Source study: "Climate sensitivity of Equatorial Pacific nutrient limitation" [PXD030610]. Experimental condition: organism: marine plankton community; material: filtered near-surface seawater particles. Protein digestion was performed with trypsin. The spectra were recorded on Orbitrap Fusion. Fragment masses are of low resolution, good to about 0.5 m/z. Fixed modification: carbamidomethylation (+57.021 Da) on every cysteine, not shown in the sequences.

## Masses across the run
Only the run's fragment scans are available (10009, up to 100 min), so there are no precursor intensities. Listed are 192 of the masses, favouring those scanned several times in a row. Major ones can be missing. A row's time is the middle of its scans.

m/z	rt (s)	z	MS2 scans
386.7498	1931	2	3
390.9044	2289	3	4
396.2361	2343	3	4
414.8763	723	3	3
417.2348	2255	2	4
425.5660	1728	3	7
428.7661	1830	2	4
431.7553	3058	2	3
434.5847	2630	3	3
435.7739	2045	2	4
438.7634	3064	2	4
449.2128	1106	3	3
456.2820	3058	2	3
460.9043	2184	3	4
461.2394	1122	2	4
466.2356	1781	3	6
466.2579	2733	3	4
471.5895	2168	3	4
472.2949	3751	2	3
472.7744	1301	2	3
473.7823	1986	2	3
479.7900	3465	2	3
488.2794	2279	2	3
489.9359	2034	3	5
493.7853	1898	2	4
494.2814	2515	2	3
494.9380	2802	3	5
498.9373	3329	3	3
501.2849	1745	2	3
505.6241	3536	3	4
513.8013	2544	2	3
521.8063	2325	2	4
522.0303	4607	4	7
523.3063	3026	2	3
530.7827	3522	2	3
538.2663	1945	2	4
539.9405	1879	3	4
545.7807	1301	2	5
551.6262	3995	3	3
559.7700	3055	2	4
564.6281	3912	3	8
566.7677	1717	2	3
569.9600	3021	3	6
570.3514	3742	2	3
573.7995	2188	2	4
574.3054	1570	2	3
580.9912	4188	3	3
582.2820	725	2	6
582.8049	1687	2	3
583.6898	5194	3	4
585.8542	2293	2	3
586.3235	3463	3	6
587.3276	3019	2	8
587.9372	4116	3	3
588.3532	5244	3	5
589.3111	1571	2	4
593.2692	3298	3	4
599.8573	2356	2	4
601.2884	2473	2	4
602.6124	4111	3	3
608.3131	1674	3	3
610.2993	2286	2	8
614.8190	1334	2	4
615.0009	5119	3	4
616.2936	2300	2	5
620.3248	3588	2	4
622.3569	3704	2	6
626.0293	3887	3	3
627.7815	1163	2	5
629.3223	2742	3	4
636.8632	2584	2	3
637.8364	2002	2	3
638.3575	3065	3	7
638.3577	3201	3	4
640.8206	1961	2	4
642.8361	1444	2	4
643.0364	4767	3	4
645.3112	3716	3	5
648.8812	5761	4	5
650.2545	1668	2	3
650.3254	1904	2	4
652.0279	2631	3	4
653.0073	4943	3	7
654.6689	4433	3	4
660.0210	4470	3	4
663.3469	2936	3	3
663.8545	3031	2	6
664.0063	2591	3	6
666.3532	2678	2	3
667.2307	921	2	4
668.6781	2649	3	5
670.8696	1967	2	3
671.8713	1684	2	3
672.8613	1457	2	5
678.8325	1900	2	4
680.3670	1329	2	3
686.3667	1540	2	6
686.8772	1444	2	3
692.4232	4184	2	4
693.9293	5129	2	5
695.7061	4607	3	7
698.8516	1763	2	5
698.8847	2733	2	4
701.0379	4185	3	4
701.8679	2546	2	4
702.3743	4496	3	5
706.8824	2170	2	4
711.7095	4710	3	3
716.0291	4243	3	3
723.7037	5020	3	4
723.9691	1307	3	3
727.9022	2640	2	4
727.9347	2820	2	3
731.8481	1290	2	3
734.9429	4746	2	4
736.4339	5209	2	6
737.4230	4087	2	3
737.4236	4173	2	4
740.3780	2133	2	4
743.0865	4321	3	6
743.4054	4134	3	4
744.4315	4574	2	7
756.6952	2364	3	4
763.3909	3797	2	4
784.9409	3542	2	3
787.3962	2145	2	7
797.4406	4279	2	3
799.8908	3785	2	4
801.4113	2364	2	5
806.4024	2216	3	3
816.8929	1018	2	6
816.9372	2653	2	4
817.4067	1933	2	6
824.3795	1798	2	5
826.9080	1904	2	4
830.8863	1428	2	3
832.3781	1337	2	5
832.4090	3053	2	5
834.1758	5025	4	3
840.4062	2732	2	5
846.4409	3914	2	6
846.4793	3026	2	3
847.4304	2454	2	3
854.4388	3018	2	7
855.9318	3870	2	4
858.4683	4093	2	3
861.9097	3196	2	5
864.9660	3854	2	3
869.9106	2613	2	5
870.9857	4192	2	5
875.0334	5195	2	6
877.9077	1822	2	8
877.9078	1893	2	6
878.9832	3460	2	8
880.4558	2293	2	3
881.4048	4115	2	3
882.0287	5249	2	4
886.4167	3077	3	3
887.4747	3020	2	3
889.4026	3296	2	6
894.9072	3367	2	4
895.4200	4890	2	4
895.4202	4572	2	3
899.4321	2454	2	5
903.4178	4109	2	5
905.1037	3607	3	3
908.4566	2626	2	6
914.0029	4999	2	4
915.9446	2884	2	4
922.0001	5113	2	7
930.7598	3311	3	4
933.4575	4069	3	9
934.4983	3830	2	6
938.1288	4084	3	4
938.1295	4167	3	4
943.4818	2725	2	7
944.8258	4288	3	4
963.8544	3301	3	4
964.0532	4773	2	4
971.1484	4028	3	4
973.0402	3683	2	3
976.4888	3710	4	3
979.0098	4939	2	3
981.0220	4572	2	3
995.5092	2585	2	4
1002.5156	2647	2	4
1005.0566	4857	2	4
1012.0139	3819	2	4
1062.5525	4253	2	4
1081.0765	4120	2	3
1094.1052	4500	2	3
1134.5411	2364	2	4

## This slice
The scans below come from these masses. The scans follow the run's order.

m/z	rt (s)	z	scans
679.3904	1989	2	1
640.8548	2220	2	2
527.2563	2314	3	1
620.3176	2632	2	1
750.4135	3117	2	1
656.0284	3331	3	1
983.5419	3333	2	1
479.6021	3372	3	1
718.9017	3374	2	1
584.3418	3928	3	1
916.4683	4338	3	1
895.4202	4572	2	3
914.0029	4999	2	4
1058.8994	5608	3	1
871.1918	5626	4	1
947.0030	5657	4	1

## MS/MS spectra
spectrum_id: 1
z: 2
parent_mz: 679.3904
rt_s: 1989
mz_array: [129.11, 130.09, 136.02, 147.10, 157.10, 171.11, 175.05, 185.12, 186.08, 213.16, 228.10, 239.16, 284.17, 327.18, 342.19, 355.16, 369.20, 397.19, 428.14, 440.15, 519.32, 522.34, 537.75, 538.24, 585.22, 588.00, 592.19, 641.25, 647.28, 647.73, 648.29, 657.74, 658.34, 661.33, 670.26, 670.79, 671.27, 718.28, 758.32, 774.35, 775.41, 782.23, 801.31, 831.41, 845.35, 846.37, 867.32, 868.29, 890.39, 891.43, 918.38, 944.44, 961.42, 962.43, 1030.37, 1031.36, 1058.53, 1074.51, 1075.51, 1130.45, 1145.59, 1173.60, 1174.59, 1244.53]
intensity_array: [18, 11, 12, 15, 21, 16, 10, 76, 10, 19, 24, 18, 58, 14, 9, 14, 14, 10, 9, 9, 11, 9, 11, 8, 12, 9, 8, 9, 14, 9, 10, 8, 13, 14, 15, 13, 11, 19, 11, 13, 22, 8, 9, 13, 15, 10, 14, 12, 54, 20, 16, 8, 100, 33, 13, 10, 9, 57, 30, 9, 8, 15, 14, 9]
Explained peaks: y1 +K (147.10), y5 (519.32), y6 +Q (647.28), y7 +Q (775.41), y8 +D (890.39), y9 +A (961.42), y10 +L (1074.51), y10²⁺ (537.75), y11 +V (1173.60), y12 +A (1244.53), b2 +IA (185.12), b3 +V (284.17), b4 +L (397.19), y1-H2O (129.11), y2-H2O (228.10), y3-H2O (327.18), y7-NH3 (758.32), y9-NH3 (944.44), a2 (157.10), a4 (369.20), p-H2O²⁺ (670.26), y8 M+1 (891.43), y9 M+1 (962.43), y10 M+1 (1075.51), y11 M+1 (1174.59)
Best candidate: IAVLADQQSSVVK
P(correct): 99%
Close rivals: n/a

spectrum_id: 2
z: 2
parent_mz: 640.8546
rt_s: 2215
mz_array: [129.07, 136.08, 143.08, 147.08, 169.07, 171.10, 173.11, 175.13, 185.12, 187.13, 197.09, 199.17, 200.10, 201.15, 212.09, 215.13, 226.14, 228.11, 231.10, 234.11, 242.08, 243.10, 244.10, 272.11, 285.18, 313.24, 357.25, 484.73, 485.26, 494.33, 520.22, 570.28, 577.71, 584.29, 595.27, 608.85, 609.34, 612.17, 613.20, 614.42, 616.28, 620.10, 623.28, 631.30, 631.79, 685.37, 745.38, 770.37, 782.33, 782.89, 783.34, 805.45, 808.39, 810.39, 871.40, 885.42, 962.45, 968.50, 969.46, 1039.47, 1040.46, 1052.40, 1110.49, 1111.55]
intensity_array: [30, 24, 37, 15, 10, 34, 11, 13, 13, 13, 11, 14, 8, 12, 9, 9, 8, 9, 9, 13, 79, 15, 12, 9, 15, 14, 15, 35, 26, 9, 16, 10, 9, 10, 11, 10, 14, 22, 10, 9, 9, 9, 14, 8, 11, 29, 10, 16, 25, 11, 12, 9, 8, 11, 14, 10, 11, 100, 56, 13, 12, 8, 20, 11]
Explained peaks: y1 +K (147.08), y3 +PL (357.25), y4 +H (494.33), y5 +E (623.28), y6 +F (770.37), y7 +T (871.40), y8 +P (968.50), y8²⁺ (484.73), y9 +A (1039.47), y9²⁺ (520.22), y10 +A (1110.49), b2 +GL (171.10), b3 +A (242.08), b4 +A (313.24), y1-H2O (129.07), a2 (143.08), a4 (285.18), p-H2O²⁺ (631.79), y8 M+1 (969.46), y10 M+1 (1111.55)
Best candidate: GLAAPTFEHPLK
P(correct): 98%
Close rivals: n/a

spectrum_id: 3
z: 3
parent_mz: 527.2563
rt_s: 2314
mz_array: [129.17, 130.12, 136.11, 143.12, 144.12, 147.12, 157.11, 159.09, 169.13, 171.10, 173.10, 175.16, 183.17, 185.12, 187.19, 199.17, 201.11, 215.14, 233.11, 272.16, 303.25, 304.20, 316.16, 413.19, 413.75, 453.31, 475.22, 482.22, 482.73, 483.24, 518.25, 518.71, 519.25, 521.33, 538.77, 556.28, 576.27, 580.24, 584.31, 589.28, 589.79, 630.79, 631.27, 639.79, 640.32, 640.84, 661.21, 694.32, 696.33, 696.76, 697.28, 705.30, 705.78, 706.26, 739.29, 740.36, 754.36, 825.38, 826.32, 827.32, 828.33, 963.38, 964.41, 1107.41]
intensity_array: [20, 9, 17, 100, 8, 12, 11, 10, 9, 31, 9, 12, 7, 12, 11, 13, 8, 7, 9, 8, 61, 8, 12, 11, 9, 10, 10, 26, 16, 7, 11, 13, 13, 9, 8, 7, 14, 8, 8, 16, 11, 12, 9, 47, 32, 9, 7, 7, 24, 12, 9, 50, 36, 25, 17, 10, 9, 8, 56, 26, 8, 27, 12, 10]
Explained peaks: y1 +R (175.16), y2 +Q (303.25), y4 +GD (475.22), y5 +T (576.27), y6 +Y (739.29), y7 +S (826.32), y7²⁺ (413.75), y8 +H (963.38), y8²⁺ (482.22), y9²⁺ +I (538.77), y12²⁺ +MTT (705.30), b2 +GL (171.10), b7 (754.36), y1-H2O (157.11), y10-H2O²⁺ (580.24), y12-H2O²⁺ (696.33), b13-H2O²⁺ (694.32), a2 (143.12), y10²⁺ or a6 (589.28), y11²⁺ or b12²⁺ (639.79), p-H2O³⁺ (521.33), Imm-Y (136.11), y6 M+1 (740.36), y7 M+1 (827.32), y8 M+1 (964.41)
Best candidate: GLMTTIHSYTGDQR
P(correct): 99%
Close rivals: n/a

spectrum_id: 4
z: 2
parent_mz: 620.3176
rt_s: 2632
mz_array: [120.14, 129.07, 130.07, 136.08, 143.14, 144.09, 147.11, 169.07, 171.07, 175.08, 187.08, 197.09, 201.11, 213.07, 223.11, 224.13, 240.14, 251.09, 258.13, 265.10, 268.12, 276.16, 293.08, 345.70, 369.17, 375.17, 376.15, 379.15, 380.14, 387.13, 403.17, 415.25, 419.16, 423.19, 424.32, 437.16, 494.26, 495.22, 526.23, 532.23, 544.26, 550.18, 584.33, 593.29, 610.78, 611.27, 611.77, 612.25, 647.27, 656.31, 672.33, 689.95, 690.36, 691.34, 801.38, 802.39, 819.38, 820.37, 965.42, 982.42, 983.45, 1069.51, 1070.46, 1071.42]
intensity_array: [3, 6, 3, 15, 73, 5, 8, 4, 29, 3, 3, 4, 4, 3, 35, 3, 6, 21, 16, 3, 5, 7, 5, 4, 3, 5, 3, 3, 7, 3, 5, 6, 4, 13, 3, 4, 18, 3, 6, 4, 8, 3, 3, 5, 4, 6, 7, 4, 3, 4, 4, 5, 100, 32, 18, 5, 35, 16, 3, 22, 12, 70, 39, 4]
Explained peaks: y1 +K (147.11), y2 +E (276.16), y3 +F (423.19), y4 +A (494.26), y5 +V (593.29), y6 +P (690.36), y6²⁺ (345.70), y7 +E (819.38), y8 +Y (982.42), y9 +S (1069.51), b2 +GI (171.07), b3 +S (258.13), b5 +YE (550.18), b6 +P (647.27), y1-H2O (129.07), y6-H2O (672.33), y7-H2O (801.38), y8-NH3 (965.42), b3-H2O (240.14), b4-H2O (403.17), b5-H2O (532.23), a2 (143.14), p-H2O²⁺ (611.27), Imm-F (120.14), Imm-Y (136.08), y3 M+1 (424.32), y4 M+1 (495.22), y6 M+1 (691.34), y7 M+1 (820.37), y8 M+1 (983.45), y9 M+1 (1070.46)
Best candidate: GISYEPVAFEK
P(correct): 99%
Close rivals: n/a

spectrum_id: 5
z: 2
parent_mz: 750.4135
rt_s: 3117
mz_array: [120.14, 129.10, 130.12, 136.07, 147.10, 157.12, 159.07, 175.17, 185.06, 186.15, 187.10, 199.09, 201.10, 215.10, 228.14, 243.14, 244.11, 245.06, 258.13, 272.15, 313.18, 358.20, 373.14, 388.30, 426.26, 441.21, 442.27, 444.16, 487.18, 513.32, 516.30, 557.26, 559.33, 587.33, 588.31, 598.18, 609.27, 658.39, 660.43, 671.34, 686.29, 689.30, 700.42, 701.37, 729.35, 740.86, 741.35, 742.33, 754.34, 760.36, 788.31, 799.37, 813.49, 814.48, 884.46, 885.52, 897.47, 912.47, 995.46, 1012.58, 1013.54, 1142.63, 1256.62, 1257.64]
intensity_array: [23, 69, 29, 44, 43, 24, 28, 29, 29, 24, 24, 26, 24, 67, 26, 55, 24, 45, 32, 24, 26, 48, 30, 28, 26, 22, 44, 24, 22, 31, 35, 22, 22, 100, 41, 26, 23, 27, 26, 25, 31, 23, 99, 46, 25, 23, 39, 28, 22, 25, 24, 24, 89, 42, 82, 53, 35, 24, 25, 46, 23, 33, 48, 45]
Explained peaks: no assignments
Best candidate: unidentified

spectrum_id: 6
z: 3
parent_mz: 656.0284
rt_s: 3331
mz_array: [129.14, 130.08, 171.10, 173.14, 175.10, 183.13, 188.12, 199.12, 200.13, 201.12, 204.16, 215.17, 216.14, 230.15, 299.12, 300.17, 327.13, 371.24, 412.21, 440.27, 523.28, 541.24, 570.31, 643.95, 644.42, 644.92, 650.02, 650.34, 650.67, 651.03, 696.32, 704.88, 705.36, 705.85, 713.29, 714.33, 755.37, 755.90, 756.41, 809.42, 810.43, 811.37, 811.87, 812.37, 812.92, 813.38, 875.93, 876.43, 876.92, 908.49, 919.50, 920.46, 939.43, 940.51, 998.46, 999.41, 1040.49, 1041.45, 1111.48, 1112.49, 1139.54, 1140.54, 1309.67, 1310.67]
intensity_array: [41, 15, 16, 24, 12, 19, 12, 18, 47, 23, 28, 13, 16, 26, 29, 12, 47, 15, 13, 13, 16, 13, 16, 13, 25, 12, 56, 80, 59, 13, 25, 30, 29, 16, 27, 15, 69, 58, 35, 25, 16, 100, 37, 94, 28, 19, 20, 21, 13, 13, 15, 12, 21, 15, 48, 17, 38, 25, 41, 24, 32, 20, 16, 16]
Explained peaks: y2 +GK (204.16), y7 (811.37), y8 +K (939.43), y9 +T (1040.49), y10 +V (1139.54), y10²⁺ (570.31), y12 +GI (1309.67), y13²⁺ +V (704.88), y14²⁺ +T (755.37), y15²⁺ +L (811.87), y17²⁺ +GA (876.43), y18²⁺ +S (919.50), b2 +QS (216.14), y1-H2O (129.14), b2-NH3 (199.12), b4-NH3 (327.13), b5-NH3 (440.27), b6-NH3 (541.24), b10-H2O (908.49), a2 (188.12), b8-H2O or y6-H2O (696.32), y6 or b8 (714.33), p-H2O³⁺ (650.34), y8 M+1 (940.51), y9 M+1 (1041.45), y10 M+1 (1140.54), y12 M+1 (1310.67)
Best candidate: QSGALTVGIVTKPFSFEGK
P(correct): 99%
Close rivals: n/a

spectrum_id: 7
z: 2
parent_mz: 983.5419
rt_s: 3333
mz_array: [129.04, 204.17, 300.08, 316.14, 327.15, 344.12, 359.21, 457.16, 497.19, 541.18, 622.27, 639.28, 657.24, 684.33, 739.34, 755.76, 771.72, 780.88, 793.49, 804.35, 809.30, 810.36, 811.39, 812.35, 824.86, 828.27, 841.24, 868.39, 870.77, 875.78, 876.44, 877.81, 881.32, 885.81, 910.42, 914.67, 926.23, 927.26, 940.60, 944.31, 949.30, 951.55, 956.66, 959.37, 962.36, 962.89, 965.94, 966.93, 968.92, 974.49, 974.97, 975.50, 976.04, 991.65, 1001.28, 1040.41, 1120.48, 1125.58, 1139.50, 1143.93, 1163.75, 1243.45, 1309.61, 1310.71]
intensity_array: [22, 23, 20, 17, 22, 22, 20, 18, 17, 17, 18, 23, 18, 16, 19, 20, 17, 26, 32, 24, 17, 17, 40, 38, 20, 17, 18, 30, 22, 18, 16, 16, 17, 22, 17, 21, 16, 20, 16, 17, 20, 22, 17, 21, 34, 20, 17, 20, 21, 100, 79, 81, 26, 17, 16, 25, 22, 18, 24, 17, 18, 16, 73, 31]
Same neutral mass as scan 6, in a different charge state and at about the same time. Shared peaks include scan 6's y2, y7, y9, y10 and y12.
Explained peaks: y2 +GK (204.17), y7 (811.39), y9 +TK (1040.41), y10 +V (1139.50), y12 +GI (1309.61), b4 (344.12), b5 +L (457.16), b7 +TV (657.24), y1-H2O (129.04), b4-NH3 (327.15), b6-NH3 (541.18), b7-H2O (639.28), b9-H2O (809.30), b9-NH3 (810.36), a4 or y3-NH3 (316.14), p-H2O²⁺ (974.49), y12 M+1 (1310.71)
Best candidate: QSGALTVGIVTKPFSFEGK
P(correct): 99%
Close rivals: n/a

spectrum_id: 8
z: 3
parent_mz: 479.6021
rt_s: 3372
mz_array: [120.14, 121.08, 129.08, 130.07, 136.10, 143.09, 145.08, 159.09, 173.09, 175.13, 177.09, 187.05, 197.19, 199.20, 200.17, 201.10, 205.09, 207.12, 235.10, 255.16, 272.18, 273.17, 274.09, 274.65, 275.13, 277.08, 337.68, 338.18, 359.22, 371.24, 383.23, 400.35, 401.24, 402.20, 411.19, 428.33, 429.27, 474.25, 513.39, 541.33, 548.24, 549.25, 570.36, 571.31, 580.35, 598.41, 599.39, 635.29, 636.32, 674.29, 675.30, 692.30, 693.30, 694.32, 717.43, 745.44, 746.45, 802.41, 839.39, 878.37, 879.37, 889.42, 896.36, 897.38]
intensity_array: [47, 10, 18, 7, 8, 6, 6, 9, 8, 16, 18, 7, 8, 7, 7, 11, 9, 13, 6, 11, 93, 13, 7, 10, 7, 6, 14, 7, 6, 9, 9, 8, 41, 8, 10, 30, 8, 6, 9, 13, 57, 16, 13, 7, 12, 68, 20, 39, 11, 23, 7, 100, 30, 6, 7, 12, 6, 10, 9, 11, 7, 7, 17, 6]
Explained peaks: y1 +R (175.13), y2 +P (272.18), y3 +E (401.24), y3²⁺ (201.10), y4 +F (548.24), y4²⁺ (274.65), y5 +S (635.29), y6 +G (692.30), y7 +F (839.39), y8 +G (896.36), b4 (428.33), b5 +L (541.33), b6 +G (598.41), b7 +F (745.44), b8 +G (802.41), b9 +S (889.42), y2-NH3 (255.16), y3-H2O (383.23), y6-H2O (674.29), y6-H2O²⁺ (337.68), y8-H2O (878.37), b6-H2O (580.35), a5 (513.39), y7-H2O²⁺ or b4-NH3 (411.19), Imm-F (120.14), y3 M+1 (402.20), b4 M+1 (429.27), y4 M+1 (549.25), b6 M+1 (599.39), y5 M+1 (636.32), y6 M+1 (693.30), b7 M+1 (746.45), y8 M+1 (897.38)
Best candidate: KVSLLGFGSFEPR
P(correct): 50%
Close rivals: KVSILGFGSFEPR (50%)

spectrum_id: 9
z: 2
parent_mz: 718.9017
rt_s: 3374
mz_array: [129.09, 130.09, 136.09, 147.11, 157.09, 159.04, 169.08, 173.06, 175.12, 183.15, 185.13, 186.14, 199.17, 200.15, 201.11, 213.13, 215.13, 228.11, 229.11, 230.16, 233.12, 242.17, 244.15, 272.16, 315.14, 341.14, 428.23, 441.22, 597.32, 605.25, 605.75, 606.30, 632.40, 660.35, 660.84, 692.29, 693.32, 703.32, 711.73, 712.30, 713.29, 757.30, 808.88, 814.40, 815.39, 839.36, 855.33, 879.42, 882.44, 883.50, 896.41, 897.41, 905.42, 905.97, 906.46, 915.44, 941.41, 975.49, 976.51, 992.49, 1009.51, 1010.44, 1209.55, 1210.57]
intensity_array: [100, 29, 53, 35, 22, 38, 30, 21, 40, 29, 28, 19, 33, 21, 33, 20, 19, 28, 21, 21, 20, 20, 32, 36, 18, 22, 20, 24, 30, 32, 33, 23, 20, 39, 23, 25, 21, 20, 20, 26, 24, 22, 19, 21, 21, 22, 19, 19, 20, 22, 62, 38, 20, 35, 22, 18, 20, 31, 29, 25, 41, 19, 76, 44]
Explained peaks: y1 +R (175.12), y2 +P (272.16), y6 (692.29), y7 +F (839.36), y8 +G (896.41), y9 +L (1009.51), y11 +SL (1209.55), y11²⁺ (605.75), b2 +KV (228.11), b3 +S (315.14), b4 +L (428.23), y1-H2O (157.09), y8-NH3 (879.42), y9-NH3 (992.49), y8 M+1 (897.41), y9 M+1 (1010.44), y11 M+1 (1210.57)
Best candidate: KVSLLGFGSFEPR
P(correct): 50%
Close rivals: KVSILGFGSFEPR (50%)

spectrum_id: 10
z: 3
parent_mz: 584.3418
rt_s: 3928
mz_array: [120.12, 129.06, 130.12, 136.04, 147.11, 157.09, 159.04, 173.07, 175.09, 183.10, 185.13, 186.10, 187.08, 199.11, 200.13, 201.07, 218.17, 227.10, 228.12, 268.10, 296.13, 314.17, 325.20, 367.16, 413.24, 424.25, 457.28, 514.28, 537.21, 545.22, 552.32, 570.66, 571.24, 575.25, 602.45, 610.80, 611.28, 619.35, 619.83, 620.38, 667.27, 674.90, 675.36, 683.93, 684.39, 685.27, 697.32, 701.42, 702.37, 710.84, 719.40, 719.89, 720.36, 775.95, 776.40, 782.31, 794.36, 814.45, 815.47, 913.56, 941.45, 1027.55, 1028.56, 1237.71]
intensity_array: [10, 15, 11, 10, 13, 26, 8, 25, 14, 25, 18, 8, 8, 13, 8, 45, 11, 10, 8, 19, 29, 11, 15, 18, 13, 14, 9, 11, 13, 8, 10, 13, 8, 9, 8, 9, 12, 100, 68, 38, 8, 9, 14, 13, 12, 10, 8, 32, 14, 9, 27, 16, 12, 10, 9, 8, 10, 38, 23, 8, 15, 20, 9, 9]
Explained peaks: y1 +R (175.09), y5 (602.45), y6 +V (701.42), y7 +I (814.45), y8 +V (913.56), y8²⁺ (457.28), y9 +N (1027.55), y11 +PL (1237.71), y11²⁺ (619.35), y12²⁺ +E (683.93), y13²⁺ +A (719.40), y14²⁺ +I (775.95), b2 +EA (201.07), b3 +I (314.17), b6 +AEP (611.28), b11²⁺ (575.25), y1-H2O (157.09), b2-H2O (183.10), b3-H2O (296.13), b4-H2O (367.16), a2 (173.07), b5 or y9²⁺ (514.28), y6 M+1 (702.37), y7 M+1 (815.47), y9 M+1 (1028.56)
Best candidate: EAIAEPLNVIVEAVKR
P(correct): 99%
Close rivals: n/a

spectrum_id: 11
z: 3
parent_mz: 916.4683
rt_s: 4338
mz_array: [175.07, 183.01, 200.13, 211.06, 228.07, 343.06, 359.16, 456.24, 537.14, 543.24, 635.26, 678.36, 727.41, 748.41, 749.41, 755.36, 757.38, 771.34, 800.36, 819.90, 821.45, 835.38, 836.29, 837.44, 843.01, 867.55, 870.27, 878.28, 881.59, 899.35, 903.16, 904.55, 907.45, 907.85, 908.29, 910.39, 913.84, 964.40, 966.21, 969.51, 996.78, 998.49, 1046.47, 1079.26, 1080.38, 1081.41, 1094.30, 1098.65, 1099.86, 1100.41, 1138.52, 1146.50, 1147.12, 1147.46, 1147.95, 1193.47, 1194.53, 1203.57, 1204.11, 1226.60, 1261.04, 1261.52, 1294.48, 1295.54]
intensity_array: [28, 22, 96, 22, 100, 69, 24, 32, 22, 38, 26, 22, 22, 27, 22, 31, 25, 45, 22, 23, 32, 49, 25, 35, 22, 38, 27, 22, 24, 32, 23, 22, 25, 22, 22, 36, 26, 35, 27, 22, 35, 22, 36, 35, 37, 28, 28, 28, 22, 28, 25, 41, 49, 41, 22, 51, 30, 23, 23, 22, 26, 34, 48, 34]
Explained peaks: y1 +R (175.07), y3 +AL (359.16), y5 +EM[Oxidation] (635.26), y6 +I (748.41), y7 +S (835.38), y8 +E (964.40), y9 +D (1079.26), y10 +N (1193.47), y11 +T (1294.48), y17²⁺ (996.78), y18²⁺ +V (1046.47), y20²⁺ +SI (1146.50), y21²⁺ +L (1203.57), y22²⁺ +D (1261.04), b2 +NL (228.07), b3 +D (343.06), b4 +L (456.24), b5 +S (543.24), b7 +IV (755.36), b8 +D (870.27), b9 +K (998.49), b11 +VE (1226.60), b12²⁺ +Q (678.36), b2-NH3 (211.06), a2 (200.13), b13²⁺ or a7 (727.41), p-H2O³⁺ (910.39), y7 M+1 (836.29), y10 M+1 (1194.53), y11 M+1 (1295.54)
Best candidate: NLDLSIVDKVEQVTNDESIEM[Oxidation]ALR
P(correct): 99%
Close rivals: n/a

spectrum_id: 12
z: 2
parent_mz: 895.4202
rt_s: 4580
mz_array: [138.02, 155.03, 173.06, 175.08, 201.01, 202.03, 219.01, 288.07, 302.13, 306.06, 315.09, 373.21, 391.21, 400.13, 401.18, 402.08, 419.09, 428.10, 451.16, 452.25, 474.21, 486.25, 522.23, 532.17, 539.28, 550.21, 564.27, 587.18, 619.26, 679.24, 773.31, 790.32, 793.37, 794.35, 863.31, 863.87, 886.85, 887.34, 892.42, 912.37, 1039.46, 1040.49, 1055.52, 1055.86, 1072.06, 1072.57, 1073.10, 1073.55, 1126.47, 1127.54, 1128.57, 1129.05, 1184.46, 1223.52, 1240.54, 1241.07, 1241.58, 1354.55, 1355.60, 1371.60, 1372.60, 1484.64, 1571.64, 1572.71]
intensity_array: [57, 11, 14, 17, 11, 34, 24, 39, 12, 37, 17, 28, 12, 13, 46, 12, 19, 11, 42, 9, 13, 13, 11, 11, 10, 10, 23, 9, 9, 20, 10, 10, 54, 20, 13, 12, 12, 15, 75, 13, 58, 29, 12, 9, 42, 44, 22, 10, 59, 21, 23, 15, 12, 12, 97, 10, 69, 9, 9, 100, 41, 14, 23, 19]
Explained peaks: no assignments
Best candidate: none found

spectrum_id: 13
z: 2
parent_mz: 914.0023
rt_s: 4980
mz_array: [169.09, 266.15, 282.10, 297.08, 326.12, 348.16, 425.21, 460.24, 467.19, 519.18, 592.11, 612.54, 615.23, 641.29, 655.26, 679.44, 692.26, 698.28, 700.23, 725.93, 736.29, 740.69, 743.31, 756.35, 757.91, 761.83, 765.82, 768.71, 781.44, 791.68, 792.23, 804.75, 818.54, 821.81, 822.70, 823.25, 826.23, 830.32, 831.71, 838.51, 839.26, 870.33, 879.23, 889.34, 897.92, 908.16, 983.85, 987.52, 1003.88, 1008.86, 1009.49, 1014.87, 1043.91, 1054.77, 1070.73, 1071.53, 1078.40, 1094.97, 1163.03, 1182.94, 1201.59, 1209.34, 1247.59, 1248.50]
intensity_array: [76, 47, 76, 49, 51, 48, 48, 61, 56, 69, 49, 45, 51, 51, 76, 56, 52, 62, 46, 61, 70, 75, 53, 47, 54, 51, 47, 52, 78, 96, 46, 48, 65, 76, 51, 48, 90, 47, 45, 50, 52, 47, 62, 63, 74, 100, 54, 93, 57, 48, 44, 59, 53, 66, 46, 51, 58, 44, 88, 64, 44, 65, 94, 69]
Explained peaks: no assignments
Best candidate: unidentified

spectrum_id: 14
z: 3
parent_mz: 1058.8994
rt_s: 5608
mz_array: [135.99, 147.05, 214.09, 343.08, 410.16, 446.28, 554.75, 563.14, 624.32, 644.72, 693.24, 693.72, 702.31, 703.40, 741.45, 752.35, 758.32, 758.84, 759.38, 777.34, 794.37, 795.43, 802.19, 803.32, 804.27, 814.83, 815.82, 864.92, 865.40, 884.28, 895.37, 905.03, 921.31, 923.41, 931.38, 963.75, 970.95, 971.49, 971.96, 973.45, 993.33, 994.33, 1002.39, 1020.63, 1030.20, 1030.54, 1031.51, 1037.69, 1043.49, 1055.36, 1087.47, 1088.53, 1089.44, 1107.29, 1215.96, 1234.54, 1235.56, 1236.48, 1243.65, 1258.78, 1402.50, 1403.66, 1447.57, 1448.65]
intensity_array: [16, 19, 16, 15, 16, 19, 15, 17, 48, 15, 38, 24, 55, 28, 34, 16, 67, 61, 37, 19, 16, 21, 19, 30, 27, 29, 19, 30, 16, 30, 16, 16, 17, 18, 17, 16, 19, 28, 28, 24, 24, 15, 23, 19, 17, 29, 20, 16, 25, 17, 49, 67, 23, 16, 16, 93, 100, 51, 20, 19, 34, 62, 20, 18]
Explained peaks: y1 +K (147.05), y4 +DAI (446.28), y7 +GQA (702.31), y8 +T (803.32), y10 +GL (973.45), y11 +G (1030.54), y12 +G (1087.47), y13 +F (1234.54), y15 +NV (1447.57), b4 (410.16), b6 +TL (624.32), b8 +GL (794.37), b9 +E (923.41), b13 (1402.50), b14²⁺ +I (758.32), b15²⁺ +L (814.83), b16²⁺ +V (864.92), b17²⁺ +N (921.31), b18²⁺ +V (971.49), b8-NH3 (777.34), Imm-Y (135.99), y7 M+1 (703.40), y11 M+1 (1031.51), y15 M+1 (1448.65)
Best candidate: APLQTLGLENSYDILVNVFGGGLTGQADAIK
P(correct): 99%
Close rivals: n/a

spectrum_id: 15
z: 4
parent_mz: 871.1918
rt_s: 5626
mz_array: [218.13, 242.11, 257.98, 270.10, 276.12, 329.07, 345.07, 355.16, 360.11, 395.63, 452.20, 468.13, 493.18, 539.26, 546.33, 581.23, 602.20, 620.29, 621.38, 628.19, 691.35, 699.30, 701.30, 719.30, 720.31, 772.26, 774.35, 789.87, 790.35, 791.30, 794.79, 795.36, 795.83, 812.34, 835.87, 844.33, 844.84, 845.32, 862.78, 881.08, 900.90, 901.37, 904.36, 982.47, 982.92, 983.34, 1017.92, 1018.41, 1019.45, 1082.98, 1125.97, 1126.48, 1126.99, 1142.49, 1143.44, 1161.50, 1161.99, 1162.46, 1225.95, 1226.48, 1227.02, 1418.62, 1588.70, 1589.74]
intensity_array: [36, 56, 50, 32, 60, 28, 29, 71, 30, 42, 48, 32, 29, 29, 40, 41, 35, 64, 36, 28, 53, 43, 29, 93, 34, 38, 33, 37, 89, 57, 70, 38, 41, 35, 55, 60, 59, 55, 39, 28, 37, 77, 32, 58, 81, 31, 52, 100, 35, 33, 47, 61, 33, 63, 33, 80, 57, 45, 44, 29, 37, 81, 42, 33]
Explained peaks: y2 +AK (218.13), y3 +H (355.16), y4 +I (468.13), y5 +A (539.26), y6 +C (699.30), y7 +L (812.34), y10 +DTN (1142.49), y12 +FE (1418.62), y14 +GL (1588.70), y16²⁺ +LV (901.37), y17²⁺ +Y (982.92), y18²⁺ +A (1018.41), y19²⁺ +E (1082.98), y20²⁺ +S (1126.48), y21²⁺ +A (1161.50), y22²⁺ +E (1225.95), b2 +FQ (276.12), b6 (620.29), b7 +V (719.30), b8 +A (790.35), b3-H2O (345.07), b6-H2O (602.20), b7-H2O (701.30), a5 (493.18), b7 M+1 (720.31), b8 M+1 (791.30), y10 M+1 (1143.44), y14 M+1 (1589.74)
Best candidate: FQSSAVVALQEASEAYLVGLFEDTNLCAIHAK
P(correct): 99%
Close rivals: n/a

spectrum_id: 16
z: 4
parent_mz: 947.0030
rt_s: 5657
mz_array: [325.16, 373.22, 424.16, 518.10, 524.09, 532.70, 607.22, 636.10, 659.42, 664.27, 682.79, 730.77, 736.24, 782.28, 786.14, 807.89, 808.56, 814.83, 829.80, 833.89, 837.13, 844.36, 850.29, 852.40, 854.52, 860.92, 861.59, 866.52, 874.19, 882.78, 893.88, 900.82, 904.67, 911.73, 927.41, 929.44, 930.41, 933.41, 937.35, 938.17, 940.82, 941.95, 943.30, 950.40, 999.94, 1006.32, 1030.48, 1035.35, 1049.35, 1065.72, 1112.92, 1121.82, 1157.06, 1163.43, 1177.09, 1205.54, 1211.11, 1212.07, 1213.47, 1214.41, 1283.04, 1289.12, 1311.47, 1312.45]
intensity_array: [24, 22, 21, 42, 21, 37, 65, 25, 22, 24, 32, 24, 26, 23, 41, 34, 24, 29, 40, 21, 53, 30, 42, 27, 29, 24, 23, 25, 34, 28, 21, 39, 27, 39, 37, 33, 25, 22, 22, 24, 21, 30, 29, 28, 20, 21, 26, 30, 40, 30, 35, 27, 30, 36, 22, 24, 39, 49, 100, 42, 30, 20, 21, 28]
Explained peaks: y10 (1213.47), y10²⁺ (607.22), y17²⁺ (943.30), y18²⁺ +I (999.94), y19²⁺ +V (1049.35), y20²⁺ +Q (1112.92), y22²⁺ +PV (1211.11), y22³⁺ (807.89), y24²⁺ +LS (1311.47), b9 (1035.35), b9²⁺ (518.10), b10 +Q (1163.43), b13²⁺ +LSP (730.77), b15²⁺ +VQ (844.36), b16²⁺ +V (893.88), b29³⁺ (1065.72), b17²⁺ or y26³⁺ (950.40), y10 M+1 (1214.41)
Best candidate: VPPHQVDYVQLSPVQVISVATSLIPFLEHDDANR selected as M+1
P(correct): 85%
Close rivals: anything else (15%)

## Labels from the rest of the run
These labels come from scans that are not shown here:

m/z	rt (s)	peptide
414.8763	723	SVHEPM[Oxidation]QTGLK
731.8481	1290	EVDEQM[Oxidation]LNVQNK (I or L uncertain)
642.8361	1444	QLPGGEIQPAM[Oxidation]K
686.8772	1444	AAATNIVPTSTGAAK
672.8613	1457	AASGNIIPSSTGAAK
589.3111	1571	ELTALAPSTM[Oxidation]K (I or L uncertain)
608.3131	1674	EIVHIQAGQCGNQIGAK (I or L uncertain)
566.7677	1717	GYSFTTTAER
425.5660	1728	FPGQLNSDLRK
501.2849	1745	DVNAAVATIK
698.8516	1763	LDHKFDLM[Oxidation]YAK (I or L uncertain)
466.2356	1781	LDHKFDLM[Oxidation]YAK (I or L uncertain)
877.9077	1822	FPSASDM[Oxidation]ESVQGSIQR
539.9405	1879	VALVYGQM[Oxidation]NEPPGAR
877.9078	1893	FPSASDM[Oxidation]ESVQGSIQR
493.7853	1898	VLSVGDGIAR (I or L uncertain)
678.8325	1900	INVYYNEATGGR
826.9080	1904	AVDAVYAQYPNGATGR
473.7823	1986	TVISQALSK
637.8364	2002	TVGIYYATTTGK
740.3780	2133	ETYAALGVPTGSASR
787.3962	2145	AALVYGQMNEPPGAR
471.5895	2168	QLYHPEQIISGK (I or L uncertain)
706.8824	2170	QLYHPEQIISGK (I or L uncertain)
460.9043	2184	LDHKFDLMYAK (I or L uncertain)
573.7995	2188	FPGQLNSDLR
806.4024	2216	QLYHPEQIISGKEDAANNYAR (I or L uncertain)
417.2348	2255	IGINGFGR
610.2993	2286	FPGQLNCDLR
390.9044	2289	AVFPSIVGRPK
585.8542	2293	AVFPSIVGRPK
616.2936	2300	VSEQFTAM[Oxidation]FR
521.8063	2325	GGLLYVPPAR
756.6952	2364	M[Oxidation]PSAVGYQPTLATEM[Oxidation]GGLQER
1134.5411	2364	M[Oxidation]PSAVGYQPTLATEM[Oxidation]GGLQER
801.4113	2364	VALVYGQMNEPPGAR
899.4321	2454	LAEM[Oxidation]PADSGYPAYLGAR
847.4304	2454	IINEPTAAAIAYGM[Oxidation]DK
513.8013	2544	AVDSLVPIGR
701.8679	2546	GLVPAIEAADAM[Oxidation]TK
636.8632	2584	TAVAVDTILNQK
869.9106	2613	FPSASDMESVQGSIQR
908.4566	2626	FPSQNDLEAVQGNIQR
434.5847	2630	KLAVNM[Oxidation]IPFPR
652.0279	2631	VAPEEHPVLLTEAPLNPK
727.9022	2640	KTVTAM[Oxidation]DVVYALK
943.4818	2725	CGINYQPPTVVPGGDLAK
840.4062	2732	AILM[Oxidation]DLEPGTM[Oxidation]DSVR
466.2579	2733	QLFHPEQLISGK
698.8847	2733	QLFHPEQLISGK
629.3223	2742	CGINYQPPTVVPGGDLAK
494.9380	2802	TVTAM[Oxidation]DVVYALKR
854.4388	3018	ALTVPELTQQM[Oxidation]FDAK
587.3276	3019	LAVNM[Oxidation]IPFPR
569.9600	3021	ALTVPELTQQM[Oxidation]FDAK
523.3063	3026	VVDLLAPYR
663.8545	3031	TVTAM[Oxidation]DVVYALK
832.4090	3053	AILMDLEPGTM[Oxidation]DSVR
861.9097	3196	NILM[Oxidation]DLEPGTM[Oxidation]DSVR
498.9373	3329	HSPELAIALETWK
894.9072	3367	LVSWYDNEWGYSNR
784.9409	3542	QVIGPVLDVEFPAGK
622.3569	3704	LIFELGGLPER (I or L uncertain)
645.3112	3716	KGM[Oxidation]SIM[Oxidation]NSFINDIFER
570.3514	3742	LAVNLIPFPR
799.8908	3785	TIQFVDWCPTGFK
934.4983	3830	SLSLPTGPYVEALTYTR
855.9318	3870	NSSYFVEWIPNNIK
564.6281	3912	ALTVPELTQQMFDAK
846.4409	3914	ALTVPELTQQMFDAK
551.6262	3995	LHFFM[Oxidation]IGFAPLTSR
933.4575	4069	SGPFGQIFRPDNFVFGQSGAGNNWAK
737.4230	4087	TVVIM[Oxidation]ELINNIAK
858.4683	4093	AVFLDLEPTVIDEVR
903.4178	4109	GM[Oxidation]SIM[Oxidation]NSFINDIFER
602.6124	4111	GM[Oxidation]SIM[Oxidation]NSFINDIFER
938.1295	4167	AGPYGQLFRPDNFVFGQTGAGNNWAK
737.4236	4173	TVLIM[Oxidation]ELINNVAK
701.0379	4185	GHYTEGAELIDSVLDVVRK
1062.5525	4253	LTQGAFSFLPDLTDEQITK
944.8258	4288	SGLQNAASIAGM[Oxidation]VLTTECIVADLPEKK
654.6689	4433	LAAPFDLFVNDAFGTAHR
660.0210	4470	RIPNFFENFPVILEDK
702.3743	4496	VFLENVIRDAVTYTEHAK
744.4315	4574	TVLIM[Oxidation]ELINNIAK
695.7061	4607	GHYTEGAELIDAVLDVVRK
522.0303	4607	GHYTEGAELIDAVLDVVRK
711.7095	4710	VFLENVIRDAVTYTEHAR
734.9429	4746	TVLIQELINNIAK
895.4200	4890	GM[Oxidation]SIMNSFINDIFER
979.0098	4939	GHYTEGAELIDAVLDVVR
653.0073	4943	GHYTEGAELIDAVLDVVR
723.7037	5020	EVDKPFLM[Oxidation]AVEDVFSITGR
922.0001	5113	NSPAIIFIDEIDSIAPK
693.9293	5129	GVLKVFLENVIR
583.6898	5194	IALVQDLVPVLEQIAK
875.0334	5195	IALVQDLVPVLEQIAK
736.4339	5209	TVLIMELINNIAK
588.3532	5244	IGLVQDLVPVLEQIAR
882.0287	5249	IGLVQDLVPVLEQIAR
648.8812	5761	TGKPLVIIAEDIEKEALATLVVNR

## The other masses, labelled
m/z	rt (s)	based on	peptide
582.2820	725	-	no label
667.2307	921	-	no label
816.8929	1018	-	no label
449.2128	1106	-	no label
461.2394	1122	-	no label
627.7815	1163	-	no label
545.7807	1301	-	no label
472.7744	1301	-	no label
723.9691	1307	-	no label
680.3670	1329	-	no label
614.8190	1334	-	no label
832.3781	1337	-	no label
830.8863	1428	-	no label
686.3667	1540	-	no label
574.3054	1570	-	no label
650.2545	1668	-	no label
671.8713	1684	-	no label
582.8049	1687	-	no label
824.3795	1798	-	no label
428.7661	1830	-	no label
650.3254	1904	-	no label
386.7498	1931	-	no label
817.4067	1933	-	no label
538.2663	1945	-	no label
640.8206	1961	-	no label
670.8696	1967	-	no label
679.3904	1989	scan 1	IAVLADQQSSVVK
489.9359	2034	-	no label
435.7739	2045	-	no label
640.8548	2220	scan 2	GLAAPTFEHPLK
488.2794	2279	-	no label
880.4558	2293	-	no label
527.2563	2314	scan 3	GLMTTIHSYTGDQR
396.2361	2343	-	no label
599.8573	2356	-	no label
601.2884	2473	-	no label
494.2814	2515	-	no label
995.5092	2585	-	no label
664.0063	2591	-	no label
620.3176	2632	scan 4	GISYEPVAFEK
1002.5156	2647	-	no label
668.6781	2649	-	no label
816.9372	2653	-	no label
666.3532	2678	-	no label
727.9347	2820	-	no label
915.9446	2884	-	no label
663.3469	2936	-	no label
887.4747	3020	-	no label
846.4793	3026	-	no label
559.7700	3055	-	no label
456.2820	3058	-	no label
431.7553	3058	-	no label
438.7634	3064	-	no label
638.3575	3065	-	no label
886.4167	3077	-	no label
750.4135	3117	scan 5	no label
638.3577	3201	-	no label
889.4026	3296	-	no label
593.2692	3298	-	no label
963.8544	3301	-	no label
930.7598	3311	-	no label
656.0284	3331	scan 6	QSGALTVGIVTKPFSFEGK
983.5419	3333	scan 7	QSGALTVGIVTKPFSFEGK
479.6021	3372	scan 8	KVSLLGFGSFEPR (I or L uncertain)
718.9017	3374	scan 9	KVSLLGFGSFEPR (I or L uncertain)
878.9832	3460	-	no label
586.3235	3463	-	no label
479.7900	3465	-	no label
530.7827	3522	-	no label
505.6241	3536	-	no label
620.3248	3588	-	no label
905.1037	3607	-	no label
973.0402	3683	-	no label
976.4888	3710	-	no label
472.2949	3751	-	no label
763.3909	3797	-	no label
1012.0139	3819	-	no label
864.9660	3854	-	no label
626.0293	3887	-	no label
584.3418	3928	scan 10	EAIAEPLNVIVEAVKR
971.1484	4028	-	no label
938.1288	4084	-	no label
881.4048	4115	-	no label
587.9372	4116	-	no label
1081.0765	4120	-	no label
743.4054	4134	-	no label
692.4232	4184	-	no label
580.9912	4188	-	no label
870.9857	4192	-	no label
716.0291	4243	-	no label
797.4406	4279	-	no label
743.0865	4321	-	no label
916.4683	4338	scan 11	NLDLSIVDKVEQVTNDESIEM[Oxidation]ALR
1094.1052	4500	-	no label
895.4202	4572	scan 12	no label
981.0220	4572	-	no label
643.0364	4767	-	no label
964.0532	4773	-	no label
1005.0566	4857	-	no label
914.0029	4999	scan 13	no label
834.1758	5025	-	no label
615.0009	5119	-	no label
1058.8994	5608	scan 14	APLQTLGLENSYDILVNVFGGGLTGQADAIK
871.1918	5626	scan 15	FQSSAVVALQEASEAYLVGLFEDTNLCAIHAK
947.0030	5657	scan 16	VPPHQVDYVQLSPVQVISVATSLIPFLEHDDANR selected as M+1